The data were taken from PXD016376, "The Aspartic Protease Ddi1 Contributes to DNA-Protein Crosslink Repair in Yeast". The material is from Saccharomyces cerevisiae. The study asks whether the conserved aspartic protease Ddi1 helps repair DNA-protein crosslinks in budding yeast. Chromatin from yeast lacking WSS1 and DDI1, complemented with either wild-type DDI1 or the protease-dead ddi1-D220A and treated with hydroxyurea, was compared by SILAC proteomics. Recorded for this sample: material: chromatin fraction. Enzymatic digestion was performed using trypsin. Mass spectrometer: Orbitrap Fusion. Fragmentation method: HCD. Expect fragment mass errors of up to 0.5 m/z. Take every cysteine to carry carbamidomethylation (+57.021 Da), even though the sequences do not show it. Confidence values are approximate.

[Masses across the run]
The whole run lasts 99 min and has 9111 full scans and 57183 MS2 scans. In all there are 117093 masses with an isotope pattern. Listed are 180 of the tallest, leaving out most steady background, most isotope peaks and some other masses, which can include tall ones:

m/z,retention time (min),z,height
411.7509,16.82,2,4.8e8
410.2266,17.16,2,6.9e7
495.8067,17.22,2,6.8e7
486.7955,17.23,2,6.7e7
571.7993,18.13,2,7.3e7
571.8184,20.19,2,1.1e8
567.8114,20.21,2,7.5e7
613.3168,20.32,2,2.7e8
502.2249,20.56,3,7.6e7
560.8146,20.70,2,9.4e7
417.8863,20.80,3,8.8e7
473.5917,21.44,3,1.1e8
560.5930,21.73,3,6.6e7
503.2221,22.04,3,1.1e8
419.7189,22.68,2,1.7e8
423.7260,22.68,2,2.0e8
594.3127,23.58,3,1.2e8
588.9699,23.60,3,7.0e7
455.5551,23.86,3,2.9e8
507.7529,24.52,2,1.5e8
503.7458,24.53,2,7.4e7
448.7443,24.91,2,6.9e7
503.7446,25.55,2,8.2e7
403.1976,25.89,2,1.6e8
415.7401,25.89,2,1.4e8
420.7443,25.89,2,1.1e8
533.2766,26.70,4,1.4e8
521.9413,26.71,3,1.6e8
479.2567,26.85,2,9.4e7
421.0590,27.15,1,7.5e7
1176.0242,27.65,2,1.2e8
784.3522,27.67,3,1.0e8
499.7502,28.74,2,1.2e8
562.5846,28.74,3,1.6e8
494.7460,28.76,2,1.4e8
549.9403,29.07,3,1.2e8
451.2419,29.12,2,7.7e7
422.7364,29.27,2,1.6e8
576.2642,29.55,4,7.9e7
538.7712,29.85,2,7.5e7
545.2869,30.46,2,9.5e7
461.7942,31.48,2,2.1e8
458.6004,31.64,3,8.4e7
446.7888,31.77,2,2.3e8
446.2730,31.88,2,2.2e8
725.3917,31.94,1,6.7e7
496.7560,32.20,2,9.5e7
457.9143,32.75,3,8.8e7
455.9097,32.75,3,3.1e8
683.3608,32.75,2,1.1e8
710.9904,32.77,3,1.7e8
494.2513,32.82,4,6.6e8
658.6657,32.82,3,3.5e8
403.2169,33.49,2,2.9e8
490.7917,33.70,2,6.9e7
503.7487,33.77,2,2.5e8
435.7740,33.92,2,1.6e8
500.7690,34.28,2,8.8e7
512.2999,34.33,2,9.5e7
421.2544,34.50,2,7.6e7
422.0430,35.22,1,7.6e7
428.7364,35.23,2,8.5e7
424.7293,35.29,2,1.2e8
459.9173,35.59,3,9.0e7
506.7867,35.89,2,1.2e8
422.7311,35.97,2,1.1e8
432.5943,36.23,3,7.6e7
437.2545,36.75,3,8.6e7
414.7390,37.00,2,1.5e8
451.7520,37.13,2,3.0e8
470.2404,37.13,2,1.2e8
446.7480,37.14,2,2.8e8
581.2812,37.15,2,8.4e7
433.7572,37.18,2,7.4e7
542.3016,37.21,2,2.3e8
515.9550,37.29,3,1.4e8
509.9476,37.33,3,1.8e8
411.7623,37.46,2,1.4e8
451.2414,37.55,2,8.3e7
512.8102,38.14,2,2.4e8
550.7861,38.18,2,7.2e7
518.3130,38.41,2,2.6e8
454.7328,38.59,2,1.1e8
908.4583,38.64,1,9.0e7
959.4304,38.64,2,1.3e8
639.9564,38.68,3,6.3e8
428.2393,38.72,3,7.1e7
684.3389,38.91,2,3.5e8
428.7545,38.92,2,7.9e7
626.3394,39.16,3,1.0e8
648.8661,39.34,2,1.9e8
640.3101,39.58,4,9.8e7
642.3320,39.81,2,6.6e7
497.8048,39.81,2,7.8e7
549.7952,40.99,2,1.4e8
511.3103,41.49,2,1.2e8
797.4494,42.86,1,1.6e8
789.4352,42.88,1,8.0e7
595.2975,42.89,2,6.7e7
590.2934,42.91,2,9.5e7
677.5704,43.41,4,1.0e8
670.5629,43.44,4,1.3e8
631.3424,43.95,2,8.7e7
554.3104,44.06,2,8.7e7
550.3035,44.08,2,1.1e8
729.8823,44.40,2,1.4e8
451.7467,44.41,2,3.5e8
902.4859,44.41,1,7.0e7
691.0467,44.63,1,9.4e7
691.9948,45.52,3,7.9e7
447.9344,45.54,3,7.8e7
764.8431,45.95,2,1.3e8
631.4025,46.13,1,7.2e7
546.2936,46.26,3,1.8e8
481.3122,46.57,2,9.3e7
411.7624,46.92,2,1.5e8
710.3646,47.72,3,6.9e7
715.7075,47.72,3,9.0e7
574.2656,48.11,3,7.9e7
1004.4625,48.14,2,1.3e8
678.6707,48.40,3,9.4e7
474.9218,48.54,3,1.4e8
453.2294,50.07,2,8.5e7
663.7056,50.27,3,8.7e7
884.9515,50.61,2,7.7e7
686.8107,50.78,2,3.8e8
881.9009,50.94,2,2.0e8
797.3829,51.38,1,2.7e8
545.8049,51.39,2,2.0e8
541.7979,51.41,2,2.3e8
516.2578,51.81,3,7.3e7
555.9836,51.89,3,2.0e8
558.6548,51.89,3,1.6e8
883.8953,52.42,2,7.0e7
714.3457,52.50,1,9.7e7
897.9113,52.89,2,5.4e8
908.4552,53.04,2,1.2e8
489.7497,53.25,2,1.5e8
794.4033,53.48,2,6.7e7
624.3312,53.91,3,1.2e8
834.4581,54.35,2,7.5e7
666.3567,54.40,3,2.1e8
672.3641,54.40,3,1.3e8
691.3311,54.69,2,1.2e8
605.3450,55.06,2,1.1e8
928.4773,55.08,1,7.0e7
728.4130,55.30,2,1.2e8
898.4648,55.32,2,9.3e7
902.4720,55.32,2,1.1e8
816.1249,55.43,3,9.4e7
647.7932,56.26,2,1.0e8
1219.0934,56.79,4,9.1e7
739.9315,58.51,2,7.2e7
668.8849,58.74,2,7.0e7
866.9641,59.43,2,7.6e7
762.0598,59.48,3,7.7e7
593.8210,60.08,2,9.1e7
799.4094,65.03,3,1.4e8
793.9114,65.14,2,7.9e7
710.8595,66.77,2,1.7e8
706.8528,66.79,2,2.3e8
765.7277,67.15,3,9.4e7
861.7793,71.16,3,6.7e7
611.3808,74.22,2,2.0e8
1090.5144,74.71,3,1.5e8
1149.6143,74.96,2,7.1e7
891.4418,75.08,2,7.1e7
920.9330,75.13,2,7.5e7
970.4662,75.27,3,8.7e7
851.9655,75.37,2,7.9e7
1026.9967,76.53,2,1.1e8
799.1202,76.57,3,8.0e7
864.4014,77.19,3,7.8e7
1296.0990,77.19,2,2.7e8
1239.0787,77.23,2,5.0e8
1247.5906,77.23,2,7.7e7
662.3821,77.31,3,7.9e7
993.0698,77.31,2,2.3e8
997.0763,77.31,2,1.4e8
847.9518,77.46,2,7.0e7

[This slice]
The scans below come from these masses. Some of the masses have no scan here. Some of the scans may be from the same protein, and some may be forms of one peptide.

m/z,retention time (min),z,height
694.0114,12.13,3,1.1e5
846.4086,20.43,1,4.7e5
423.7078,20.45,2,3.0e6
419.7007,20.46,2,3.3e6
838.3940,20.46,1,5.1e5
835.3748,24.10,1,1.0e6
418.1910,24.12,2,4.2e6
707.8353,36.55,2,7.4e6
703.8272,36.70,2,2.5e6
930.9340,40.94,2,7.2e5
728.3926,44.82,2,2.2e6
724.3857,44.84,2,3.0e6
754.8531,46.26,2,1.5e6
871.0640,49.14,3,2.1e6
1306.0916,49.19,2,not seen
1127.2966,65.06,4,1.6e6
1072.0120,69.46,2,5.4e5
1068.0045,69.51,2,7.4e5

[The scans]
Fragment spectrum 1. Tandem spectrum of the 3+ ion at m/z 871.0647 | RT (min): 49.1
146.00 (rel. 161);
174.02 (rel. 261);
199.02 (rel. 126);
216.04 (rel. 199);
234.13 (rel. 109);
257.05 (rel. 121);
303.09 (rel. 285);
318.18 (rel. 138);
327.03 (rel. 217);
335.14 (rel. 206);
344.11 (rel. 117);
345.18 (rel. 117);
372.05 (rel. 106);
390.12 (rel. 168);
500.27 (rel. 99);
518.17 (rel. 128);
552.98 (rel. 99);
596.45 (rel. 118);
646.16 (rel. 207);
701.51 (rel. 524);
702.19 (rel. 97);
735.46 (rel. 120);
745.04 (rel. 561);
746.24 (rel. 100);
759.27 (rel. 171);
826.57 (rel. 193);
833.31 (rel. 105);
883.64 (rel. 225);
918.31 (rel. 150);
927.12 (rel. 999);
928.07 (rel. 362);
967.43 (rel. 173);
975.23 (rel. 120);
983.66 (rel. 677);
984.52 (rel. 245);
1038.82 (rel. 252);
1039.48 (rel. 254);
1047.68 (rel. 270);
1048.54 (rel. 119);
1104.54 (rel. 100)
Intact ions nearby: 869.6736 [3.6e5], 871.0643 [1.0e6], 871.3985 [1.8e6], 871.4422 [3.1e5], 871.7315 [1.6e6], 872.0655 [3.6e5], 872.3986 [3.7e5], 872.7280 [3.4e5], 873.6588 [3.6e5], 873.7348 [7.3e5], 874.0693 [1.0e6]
Sequence: [+42.0106]-MESQQLSNYSPISHGSACASVTSK
Match confidence: 99%
Not ruled out: -
Peak annotations:
146.00	a1
174.02	b1
234.13	y2
303.09	b2
318.18	y3-NH3
335.14	y3
372.05	b3-H2O
390.12	b3
518.17	b4
552.98	y11²⁺
596.45	y12²⁺
646.16	b5
701.51	y14²⁺
745.04	y15²⁺
759.27	b6
826.57	y16²⁺
883.64	y17²⁺
927.12	y18²⁺
967.43	y10
983.66	y19²⁺
1047.68	y20²⁺
1104.54	y11

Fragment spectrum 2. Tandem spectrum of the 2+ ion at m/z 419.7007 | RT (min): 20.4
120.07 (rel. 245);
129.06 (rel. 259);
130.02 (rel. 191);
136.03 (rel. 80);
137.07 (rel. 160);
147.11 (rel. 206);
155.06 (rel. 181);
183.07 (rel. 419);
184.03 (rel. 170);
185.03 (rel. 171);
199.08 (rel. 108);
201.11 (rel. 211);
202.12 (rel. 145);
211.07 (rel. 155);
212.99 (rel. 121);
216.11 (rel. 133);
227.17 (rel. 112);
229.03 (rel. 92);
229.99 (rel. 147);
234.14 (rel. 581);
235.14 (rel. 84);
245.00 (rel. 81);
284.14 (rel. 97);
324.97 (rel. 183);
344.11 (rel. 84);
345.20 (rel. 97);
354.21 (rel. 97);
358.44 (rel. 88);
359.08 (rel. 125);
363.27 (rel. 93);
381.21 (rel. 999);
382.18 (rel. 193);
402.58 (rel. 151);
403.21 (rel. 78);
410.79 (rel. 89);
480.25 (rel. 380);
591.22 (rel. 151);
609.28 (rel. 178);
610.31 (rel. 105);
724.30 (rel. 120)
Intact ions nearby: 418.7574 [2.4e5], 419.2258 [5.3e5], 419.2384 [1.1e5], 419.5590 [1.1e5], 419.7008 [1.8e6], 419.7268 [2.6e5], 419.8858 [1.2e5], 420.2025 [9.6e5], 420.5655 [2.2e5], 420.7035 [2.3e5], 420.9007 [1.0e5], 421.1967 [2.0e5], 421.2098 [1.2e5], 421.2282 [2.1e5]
Sequence: NDEVFSK
Match confidence: 99%
Not ruled out: -
Peak annotations:
120.07	imm F
129.06	y1-H2O
147.11	y1
212.99	b2-NH3
216.11	y2-H2O
229.99	b2
234.14	y2
359.08	b3
381.21	y3
382.18	y3 M+1
410.79	precursor-H2O²⁺
480.25	y4
609.28	y5
724.30	y6

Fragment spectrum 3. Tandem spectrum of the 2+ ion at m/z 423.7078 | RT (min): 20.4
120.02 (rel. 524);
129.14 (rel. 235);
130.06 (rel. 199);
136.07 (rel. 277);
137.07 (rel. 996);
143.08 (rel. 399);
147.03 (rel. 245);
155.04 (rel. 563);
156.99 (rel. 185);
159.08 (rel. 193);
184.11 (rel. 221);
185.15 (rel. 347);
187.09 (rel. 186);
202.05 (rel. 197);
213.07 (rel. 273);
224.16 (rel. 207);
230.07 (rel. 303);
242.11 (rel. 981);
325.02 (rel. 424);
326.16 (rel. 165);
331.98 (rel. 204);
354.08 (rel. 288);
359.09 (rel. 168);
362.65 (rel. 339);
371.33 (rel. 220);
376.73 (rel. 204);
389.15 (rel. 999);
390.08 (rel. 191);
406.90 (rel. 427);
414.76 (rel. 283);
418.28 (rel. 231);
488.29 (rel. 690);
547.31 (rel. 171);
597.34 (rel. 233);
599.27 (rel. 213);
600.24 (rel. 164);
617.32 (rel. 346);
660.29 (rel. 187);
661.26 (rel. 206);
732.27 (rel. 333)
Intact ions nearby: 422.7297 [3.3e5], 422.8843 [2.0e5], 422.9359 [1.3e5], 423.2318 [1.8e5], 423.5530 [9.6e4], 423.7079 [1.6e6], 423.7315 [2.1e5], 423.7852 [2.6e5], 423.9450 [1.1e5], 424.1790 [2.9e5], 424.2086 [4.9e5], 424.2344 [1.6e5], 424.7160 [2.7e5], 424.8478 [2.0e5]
Compared with scan 2, the neutral mass is about 8.01 Da heavier. The peaks in common include that scan's b2 and b3. Moved by the same mass: that scan's y1 to 155.04, y2 to 242.11, y3 to 389.15, y4 to 488.29, y5 to 617.32.
Sequence: NDEVFSK[+8.0142]
Match confidence: 99%
Not ruled out: -
Peak annotations:
120.02	imm F
137.07	y1-H2O
155.04	y1
202.05	a2
213.07	b2-NH3
224.16	y2-H2O
230.07	b2
242.11	y2
359.09	b3
389.15	y3
390.08	y3 M+1
414.76	precursor-H2O²⁺
488.29	y4
599.27	y5-H2O
617.32	y5
732.27	y6

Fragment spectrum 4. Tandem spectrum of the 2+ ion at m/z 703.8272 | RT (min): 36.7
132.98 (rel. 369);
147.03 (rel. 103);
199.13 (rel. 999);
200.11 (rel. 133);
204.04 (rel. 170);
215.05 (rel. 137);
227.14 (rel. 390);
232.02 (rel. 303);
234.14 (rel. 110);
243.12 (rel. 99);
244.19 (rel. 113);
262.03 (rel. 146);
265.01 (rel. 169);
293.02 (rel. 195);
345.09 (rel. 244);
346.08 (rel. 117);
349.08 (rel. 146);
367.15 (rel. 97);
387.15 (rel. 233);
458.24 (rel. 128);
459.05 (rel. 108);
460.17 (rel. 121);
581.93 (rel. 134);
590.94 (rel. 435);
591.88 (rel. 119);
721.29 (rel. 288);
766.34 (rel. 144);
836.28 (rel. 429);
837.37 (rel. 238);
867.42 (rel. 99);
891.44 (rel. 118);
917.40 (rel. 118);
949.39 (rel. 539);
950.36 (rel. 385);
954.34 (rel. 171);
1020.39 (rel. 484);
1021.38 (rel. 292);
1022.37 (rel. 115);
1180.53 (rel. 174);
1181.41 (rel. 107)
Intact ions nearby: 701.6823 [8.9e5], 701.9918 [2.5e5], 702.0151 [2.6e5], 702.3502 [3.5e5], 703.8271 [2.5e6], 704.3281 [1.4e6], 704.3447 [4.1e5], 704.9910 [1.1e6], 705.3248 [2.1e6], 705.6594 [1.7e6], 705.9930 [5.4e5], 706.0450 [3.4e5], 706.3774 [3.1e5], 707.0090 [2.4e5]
Sequence: LLCALDNEESDK
Match confidence: 99%
Not ruled out: -
Peak annotations:
147.03	y1
199.13	a2
227.14	b2
244.19	y2-H2O
262.03	y2
349.08	y3
387.15	b3
458.24	b4
460.17	y4-H2O
581.93	y10-H2O²⁺
590.94	y10²⁺
721.29	y6
836.28	y7
837.37	y7 M+1
949.39	y8
950.36	y8 M+1
1020.39	y9
1021.38	y9 M+1
1180.53	y10
1181.41	y10 M+1

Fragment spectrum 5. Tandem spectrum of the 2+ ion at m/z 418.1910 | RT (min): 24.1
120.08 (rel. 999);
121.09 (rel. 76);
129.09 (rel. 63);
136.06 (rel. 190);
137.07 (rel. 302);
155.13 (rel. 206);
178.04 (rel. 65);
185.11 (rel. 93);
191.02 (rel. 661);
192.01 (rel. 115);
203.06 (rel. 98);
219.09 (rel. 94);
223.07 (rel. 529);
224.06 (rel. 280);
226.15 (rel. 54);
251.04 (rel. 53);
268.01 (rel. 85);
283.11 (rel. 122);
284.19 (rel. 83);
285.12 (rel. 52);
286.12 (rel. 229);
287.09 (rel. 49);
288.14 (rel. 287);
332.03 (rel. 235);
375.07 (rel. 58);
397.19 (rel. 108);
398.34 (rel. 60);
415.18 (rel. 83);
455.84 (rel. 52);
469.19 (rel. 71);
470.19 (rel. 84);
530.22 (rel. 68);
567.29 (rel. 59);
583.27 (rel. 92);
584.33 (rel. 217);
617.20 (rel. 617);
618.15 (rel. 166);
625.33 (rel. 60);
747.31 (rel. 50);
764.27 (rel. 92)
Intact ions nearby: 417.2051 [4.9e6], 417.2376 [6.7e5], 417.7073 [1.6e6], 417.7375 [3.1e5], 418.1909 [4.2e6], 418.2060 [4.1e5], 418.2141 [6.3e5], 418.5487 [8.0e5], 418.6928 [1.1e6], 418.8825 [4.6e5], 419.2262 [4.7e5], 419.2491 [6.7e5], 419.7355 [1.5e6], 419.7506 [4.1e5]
Sequence: AFSDEMK[+8.0142]
Match confidence: 99%
Not ruled out: -
Peak annotations:
120.08	imm F
137.07	y1-H2O
155.13	y1
191.02	a2
219.09	b2
286.12	y2
288.14	b3-H2O
397.19	y3-H2O
415.18	y3
530.22	y4
617.20	y5
618.15	y5 M+1
747.31	y6-NH3
764.27	y6

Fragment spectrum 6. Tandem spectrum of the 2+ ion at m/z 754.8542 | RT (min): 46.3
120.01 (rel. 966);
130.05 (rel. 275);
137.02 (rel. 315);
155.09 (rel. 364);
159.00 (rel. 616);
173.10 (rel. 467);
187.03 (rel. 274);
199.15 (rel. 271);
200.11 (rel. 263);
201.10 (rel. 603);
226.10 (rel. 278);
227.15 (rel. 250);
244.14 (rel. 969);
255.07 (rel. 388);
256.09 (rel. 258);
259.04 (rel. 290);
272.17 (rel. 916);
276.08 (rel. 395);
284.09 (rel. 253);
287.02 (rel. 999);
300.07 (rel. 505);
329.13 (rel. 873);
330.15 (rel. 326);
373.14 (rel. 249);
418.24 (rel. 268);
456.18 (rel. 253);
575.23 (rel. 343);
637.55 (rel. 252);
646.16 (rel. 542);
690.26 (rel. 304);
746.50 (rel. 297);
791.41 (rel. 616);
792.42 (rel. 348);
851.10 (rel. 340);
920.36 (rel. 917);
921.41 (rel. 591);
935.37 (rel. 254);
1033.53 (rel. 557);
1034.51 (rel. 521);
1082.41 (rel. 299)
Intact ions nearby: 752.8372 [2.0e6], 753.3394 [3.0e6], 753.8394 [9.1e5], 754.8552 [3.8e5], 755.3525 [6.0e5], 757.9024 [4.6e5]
Sequence: AEQFLETDSDFAK[+8.0142]
Match confidence: 99%
Not ruled out: -
Peak annotations:
120.01	imm F
137.02	y1-H2O
155.09	y1
173.10	a2
201.10	b2
226.10	y2
329.13	b3
373.14	y3
575.23	y5
690.26	y6
791.41	y7
792.42	y7 M+1
920.36	y8
921.41	y8 M+1
1033.53	y9

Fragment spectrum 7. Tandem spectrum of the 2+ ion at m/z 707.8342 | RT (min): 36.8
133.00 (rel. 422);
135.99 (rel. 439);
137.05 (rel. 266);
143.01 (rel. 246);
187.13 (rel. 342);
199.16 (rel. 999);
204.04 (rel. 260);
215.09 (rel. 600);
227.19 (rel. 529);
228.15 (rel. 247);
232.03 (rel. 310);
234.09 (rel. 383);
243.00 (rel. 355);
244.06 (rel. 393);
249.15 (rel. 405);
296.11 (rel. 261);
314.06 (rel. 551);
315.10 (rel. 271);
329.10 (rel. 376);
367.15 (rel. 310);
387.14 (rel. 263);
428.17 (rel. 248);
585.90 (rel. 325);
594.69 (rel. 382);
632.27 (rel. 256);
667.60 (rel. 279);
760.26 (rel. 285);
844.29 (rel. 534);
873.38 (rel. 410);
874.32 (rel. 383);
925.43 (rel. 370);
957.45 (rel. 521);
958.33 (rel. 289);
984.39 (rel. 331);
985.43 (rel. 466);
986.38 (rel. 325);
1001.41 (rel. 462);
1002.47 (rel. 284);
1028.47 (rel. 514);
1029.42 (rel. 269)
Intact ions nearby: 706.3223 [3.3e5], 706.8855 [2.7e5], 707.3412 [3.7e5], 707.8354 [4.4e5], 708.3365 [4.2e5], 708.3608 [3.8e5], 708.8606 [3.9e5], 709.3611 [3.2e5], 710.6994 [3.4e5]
Relative to scan 4, this peptide measures about 8.01 Da heavier. Shared peaks include that scan's b2 and b3. Moved by the same mass, divided by the ion's charge: scan 4's y7 to 844.29, y8 to 957.45, y9 to 1028.47, y10²⁺ to 594.69.
Sequence: LLCALDNEESDK[+8.0142]
Match confidence: 80%
Not ruled out: another sequence or form, probability 20%
Peak annotations:
199.16	a2
227.19	b2
387.14	b3
594.69	y10²⁺
844.29	y7
957.45	y8
958.33	y8 M+1
1028.47	y9
1029.42	y9 M+1

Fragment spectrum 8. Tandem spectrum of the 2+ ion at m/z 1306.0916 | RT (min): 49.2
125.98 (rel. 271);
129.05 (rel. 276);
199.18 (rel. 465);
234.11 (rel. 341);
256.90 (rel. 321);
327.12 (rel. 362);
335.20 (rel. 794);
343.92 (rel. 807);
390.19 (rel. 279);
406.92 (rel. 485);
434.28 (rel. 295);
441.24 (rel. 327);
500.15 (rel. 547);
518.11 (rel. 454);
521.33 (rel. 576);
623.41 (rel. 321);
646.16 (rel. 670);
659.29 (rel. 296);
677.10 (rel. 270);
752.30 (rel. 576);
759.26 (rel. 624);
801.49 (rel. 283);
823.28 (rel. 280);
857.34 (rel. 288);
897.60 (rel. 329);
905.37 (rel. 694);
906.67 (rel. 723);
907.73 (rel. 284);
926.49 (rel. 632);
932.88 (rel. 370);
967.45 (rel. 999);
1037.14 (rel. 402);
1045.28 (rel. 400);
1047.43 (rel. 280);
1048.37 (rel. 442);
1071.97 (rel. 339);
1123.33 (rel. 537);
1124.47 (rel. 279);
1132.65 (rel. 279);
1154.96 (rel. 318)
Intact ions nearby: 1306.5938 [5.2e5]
The same neutral mass as scan 1, at another charge and at about the same time. The peaks in common include scan 1's b3, b4, b5, b6, y2, y3, y10 and y20²⁺.
Sequence: [+42.0106]-MESQQLSNYSPISHGSACASVTSK
Match confidence: 99%
Not ruled out: -
Peak annotations:
129.05	y1-H2O
234.11	y2
335.20	y3
390.19	b3
434.28	y4
500.15	b4-H2O
518.11	b4
521.33	y5
646.16	b5
752.30	y7
759.26	b6
823.28	y8
967.45	y10
1047.43	y20²⁺
1123.33	b9
1124.47	b9 M+1
1154.96	y22²⁺

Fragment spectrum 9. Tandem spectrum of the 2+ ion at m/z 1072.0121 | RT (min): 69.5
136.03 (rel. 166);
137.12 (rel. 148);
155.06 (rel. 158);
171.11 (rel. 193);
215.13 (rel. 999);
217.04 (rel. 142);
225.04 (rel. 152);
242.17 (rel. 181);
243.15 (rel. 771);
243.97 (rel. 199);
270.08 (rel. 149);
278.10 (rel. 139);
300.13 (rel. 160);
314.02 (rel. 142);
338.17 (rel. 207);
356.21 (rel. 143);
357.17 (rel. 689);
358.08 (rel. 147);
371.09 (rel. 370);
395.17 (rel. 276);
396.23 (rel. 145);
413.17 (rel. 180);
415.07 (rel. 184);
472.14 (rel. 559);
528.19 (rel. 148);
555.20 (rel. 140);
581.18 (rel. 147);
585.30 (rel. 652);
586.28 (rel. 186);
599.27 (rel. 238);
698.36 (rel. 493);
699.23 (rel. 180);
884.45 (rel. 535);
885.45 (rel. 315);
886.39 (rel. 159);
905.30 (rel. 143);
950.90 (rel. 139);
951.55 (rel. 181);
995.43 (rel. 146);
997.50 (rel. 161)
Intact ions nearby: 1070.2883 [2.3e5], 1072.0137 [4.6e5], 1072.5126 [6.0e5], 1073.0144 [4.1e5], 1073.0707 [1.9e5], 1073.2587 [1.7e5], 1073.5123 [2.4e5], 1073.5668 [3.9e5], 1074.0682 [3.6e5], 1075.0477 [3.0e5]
Sequence: EILGADTDESDIWILDSDK[+8.0142]
Match confidence: 99%
Not ruled out: -
Peak annotations:
155.06	y1
215.13	a2
225.04	b2-H2O
243.15	b2
270.08	y2
338.17	b3-H2O
356.21	b3
357.17	y3
358.08	y3 M+1
395.17	b4-H2O
413.17	b4
472.14	y4
581.18	b6-H2O
585.30	y5
586.28	y5 M+1
599.27	b6
698.36	y6
699.23	y6 M+1
884.45	y7
885.45	y7 M+1
950.90	y17²⁺
997.50	y8

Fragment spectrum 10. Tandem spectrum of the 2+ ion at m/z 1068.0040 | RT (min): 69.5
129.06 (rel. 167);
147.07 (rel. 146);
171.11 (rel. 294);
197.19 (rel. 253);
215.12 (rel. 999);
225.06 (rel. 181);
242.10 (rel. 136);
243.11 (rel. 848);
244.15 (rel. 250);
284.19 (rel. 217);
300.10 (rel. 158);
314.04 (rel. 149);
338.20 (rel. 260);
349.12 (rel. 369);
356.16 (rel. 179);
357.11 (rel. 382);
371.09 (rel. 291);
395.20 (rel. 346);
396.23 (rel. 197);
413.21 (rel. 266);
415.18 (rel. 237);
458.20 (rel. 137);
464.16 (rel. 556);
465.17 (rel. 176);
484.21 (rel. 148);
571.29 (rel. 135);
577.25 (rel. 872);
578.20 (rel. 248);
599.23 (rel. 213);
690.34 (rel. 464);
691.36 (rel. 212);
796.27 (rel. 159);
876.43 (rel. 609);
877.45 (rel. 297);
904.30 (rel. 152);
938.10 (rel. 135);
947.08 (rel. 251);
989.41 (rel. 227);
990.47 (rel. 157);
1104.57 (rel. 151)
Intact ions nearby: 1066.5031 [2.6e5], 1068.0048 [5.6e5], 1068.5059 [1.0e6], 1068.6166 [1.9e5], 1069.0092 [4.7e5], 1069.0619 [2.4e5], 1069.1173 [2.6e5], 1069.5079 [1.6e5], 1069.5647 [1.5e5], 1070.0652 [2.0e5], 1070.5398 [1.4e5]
Against scan 9, the neutral mass is about 8.02 Da lighter. Shared peaks include that scan's b2, b3, b4 and b6. Moved by the same mass: that scan's y1 to 147.07, y3 to 349.12, y4 to 464.16, y5 to 577.25, y6 to 690.34.
Sequence: EILGADTDESDIWILDSDK
Match confidence: 99%
Not ruled out: -
Peak annotations:
129.06	y1-H2O
147.07	y1
215.12	a2
225.06	b2-H2O
243.11	b2
338.20	b3-H2O
349.12	y3
356.16	b3
395.20	b4-H2O
413.21	b4
464.16	y4
465.17	y4 M+1
484.21	b5
571.29	a6
577.25	y5
578.20	y5 M+1
599.23	b6
690.34	y6
691.36	y6 M+1
876.43	y7
877.45	y7 M+1
938.10	y17-H2O²⁺
947.08	y17²⁺
989.41	y8
990.47	y8 M+1
1104.57	y9

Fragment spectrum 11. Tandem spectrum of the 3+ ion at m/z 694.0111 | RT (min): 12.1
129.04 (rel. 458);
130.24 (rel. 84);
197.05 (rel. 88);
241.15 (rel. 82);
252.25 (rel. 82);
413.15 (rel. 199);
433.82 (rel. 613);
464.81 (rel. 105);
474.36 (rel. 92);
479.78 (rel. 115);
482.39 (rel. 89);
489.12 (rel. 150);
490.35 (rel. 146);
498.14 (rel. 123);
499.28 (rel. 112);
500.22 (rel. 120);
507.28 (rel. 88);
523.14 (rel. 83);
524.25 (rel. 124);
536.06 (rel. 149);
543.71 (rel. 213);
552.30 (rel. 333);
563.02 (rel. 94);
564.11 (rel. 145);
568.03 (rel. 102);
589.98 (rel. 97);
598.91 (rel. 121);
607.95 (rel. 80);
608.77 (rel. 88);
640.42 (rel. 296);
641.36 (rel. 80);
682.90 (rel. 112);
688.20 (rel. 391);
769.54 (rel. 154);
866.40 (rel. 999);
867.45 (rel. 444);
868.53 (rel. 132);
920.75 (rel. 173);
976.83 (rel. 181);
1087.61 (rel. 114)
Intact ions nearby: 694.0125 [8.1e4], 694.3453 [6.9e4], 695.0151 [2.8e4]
Sequence: KLEEKEEEAQPEVQHEK
Match confidence: 90%
Not ruled out: -
Peak annotations:
129.04	y1-H2O
413.15	y3
433.82	y7²⁺
498.14	y8²⁺
500.22	b4
523.14	y4-H2O
524.25	y4-NH3 or y9-H2O²⁺
543.71	b9²⁺
598.91	b10-H2O²⁺
607.95	b10²⁺
640.42	y5
641.36	y5 M+1
688.20	precursor-H2O³⁺
866.40	y7
867.45	y7 M+1
976.83	y16²⁺

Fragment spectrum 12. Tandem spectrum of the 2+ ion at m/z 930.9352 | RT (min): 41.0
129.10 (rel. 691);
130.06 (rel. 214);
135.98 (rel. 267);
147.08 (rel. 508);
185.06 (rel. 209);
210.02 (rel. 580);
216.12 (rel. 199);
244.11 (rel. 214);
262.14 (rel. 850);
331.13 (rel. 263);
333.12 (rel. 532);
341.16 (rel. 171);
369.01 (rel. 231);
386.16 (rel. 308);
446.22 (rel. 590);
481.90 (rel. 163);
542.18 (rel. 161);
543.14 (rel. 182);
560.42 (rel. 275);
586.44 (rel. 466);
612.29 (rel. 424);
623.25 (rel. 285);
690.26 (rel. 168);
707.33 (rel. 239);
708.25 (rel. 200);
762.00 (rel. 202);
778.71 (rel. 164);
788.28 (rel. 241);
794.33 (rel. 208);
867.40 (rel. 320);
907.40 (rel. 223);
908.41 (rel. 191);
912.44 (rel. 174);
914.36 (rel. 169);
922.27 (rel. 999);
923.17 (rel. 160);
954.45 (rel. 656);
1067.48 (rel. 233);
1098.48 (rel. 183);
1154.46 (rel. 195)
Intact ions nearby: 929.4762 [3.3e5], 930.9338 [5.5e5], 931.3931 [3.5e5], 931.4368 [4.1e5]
Sequence: KSDDFNSLSGSYNLADK
Match confidence: 99%
Not ruled out: -
Peak annotations:
129.10	y1-H2O
135.98	imm Y
147.08	y1
216.12	b2
244.11	y2-H2O
262.14	y2
331.13	b3
333.12	y3
446.22	y4
542.18	y5-H2O
560.42	y5
690.26	b6-NH3
707.33	b6
794.33	b7
867.40	y8
907.40	b8
922.27	precursor-H2O²⁺
954.45	y9
1067.48	y10
1154.46	y11

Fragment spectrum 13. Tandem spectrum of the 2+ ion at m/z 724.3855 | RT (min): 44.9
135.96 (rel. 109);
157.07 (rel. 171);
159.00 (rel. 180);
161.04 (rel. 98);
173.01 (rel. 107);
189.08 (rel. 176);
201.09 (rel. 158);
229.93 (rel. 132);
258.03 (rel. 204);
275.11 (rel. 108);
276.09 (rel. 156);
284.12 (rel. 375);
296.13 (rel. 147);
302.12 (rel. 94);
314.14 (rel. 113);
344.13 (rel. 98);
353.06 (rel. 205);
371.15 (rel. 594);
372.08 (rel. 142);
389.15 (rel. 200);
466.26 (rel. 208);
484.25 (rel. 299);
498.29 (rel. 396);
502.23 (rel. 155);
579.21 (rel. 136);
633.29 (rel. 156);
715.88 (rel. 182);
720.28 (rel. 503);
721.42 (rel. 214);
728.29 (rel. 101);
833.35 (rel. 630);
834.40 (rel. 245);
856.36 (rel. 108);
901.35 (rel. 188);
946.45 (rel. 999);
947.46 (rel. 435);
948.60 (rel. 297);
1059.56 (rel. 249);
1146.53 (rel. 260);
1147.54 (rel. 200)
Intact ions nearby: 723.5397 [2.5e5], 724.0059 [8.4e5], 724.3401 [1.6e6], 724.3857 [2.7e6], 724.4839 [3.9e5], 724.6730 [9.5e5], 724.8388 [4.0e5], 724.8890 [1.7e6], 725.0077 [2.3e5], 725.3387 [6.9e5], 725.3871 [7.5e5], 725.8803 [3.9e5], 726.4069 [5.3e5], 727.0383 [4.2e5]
Sequence: STISIIISNNEEK
Match confidence: 99%
Not ruled out: -
Peak annotations:
161.04	a2
189.08	b2
258.03	y2-H2O
276.09	y2
284.12	b3-H2O
302.12	b3
371.15	b4-H2O
372.08	b4-H2O M+1
389.15	b4
484.25	b5-H2O
502.23	b5
633.29	y5
720.28	y6
721.42	y6 M+1
728.29	b7
833.35	y7
834.40	y7 M+1
946.45	y8
947.46	y8 M+1
1059.56	y9
1146.53	y10
1147.54	y10 M+1

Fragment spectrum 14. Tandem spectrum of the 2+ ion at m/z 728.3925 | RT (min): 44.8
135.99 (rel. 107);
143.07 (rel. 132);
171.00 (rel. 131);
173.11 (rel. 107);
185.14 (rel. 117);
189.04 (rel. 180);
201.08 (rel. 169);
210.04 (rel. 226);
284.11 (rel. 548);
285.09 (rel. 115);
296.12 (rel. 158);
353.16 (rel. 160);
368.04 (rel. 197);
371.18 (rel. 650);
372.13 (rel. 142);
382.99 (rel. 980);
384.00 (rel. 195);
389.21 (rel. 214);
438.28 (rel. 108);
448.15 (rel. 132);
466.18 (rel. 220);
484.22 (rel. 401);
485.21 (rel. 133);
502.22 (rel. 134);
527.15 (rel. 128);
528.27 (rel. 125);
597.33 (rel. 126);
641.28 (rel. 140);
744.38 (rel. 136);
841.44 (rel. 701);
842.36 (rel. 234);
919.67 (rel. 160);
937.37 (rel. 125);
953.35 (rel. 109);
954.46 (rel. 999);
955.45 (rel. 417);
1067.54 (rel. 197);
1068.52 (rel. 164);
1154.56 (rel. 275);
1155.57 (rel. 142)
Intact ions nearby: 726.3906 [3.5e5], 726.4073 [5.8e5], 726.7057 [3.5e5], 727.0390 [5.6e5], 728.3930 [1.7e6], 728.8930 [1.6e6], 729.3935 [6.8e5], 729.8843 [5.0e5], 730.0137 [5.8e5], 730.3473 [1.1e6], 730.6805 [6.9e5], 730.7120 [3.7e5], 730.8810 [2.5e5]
Compared with scan 13, the neutral mass is about 8.01 Da heavier. Shared peaks include that scan's b2, b4 and b5. Moved by the same mass: scan 13's y2 to 284.11, y5 to 641.28, y7 to 841.44, y8 to 954.46, y9 to 1067.54.
Sequence: STISIIISNNEEK[+8.0142]
Match confidence: 99%
Not ruled out: -
Peak annotations:
171.00	b2-H2O
189.04	b2
284.11	y2
371.18	b4-H2O
372.13	b4-H2O M+1
389.21	b4
484.22	b5-H2O
485.21	b5-H2O M+1
502.22	b5
527.15	y4
597.33	b6-H2O
641.28	y5
841.44	y7
842.36	y7 M+1
937.37	y8-NH3
954.46	y8
955.45	y8 M+1
1067.54	y9
1068.52	y9 M+1
1154.56	y10

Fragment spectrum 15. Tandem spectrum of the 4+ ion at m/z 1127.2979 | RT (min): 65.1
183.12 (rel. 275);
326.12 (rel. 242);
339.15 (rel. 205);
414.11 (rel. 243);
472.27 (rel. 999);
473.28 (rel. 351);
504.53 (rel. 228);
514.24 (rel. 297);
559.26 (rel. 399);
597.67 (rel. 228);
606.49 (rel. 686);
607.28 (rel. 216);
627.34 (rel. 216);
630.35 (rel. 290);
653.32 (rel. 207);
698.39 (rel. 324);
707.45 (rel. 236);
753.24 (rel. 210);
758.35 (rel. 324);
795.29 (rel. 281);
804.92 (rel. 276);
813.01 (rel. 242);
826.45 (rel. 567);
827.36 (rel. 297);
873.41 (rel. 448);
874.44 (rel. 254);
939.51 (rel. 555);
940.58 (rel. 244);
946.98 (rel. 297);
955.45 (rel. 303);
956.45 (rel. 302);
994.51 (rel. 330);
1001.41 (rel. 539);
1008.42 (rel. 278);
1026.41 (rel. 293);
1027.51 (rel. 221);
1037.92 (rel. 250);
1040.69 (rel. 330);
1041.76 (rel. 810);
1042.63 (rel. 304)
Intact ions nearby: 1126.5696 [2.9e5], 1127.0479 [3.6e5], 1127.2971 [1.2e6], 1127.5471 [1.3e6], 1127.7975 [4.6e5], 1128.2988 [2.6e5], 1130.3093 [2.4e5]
Sequence: LREDLAQLSMQEGEDDEIEVIEHSNVISNPLQDQASPVEK selected as M+1
Match confidence: 90%
Not ruled out: -
Peak annotations:
472.27	y4
473.28	y4 M+1
514.24	b4
559.26	y5
606.49	y11²⁺
627.34	b5
630.35	y6
698.39	b6
758.35	y7
813.01	y15²⁺
826.45	b7
827.36	b7 M+1
873.41	y8
874.44	y8 M+1
939.51	b8
940.58	b8 M+1
994.51	b26³⁺
1001.41	y9

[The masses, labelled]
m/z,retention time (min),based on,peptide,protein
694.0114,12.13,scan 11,KLEEKEEEAQPEVQHEK,UTP9
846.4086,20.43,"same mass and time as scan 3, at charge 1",NDEVFSK[+8.0142],APA1
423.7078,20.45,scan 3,NDEVFSK[+8.0142],APA1
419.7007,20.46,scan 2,NDEVFSK,APA1
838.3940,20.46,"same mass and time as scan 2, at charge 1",NDEVFSK,APA1
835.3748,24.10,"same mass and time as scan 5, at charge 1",AFSDEMK[+8.0142],APA1
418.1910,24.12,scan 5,AFSDEMK[+8.0142],APA1
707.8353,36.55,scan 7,LLCALDNEESDK[+8.0142] (uncertain),"APA1, if the peptide is right"
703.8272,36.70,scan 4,LLCALDNEESDK,APA1
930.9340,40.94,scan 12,KSDDFNSLSGSYNLADK,ENP1
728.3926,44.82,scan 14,STISIIISNNEEK[+8.0142],TY1B-PR3 (or a close relative)
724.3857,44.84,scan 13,STISIIISNNEEK,TY1B-PR3 (or a close relative)
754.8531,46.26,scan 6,AEQFLETDSDFAK[+8.0142],SRP68
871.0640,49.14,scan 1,[+42.0106]-MESQQLSNYSPISHGSACASVTSK,TY1B-PR3 (or a close relative)
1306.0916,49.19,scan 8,[+42.0106]-MESQQLSNYSPISHGSACASVTSK,TY1B-PR3 (or a close relative)
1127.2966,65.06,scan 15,LREDLAQLSMQEGEDDEIEVIEHSNVISNPLQDQASPVEK selected as M+1,UTP9
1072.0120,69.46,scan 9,EILGADTDESDIWILDSDK[+8.0142],UTP9
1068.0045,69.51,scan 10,EILGADTDESDIWILDSDK,UTP9

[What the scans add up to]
- Scans 1, 8, 13 and 14: 2 peptides of Transposon Ty1-PR3 Gag-Pol polyprotein (TY1B-PR3, P0C2J1). These scans cover residues 1-24 and 1688-1700 of its 1755 residues. Each could also come from a close relative.
- Scans 2, 3, 4 and 5: 3 peptides of Protein APA1 (APA1, P16550). These scans cover residues 127-138, 263-269 and 285-291 of its 321 residues. Scan 7 may belong here too.
- Scans 9, 10, 11 and 15: 3 peptides of U3 small nucleolar RNA-associated protein 9 (UTP9, P38882). These scans cover residues 130-148, 352-368 and 512-551 of its 575 residues.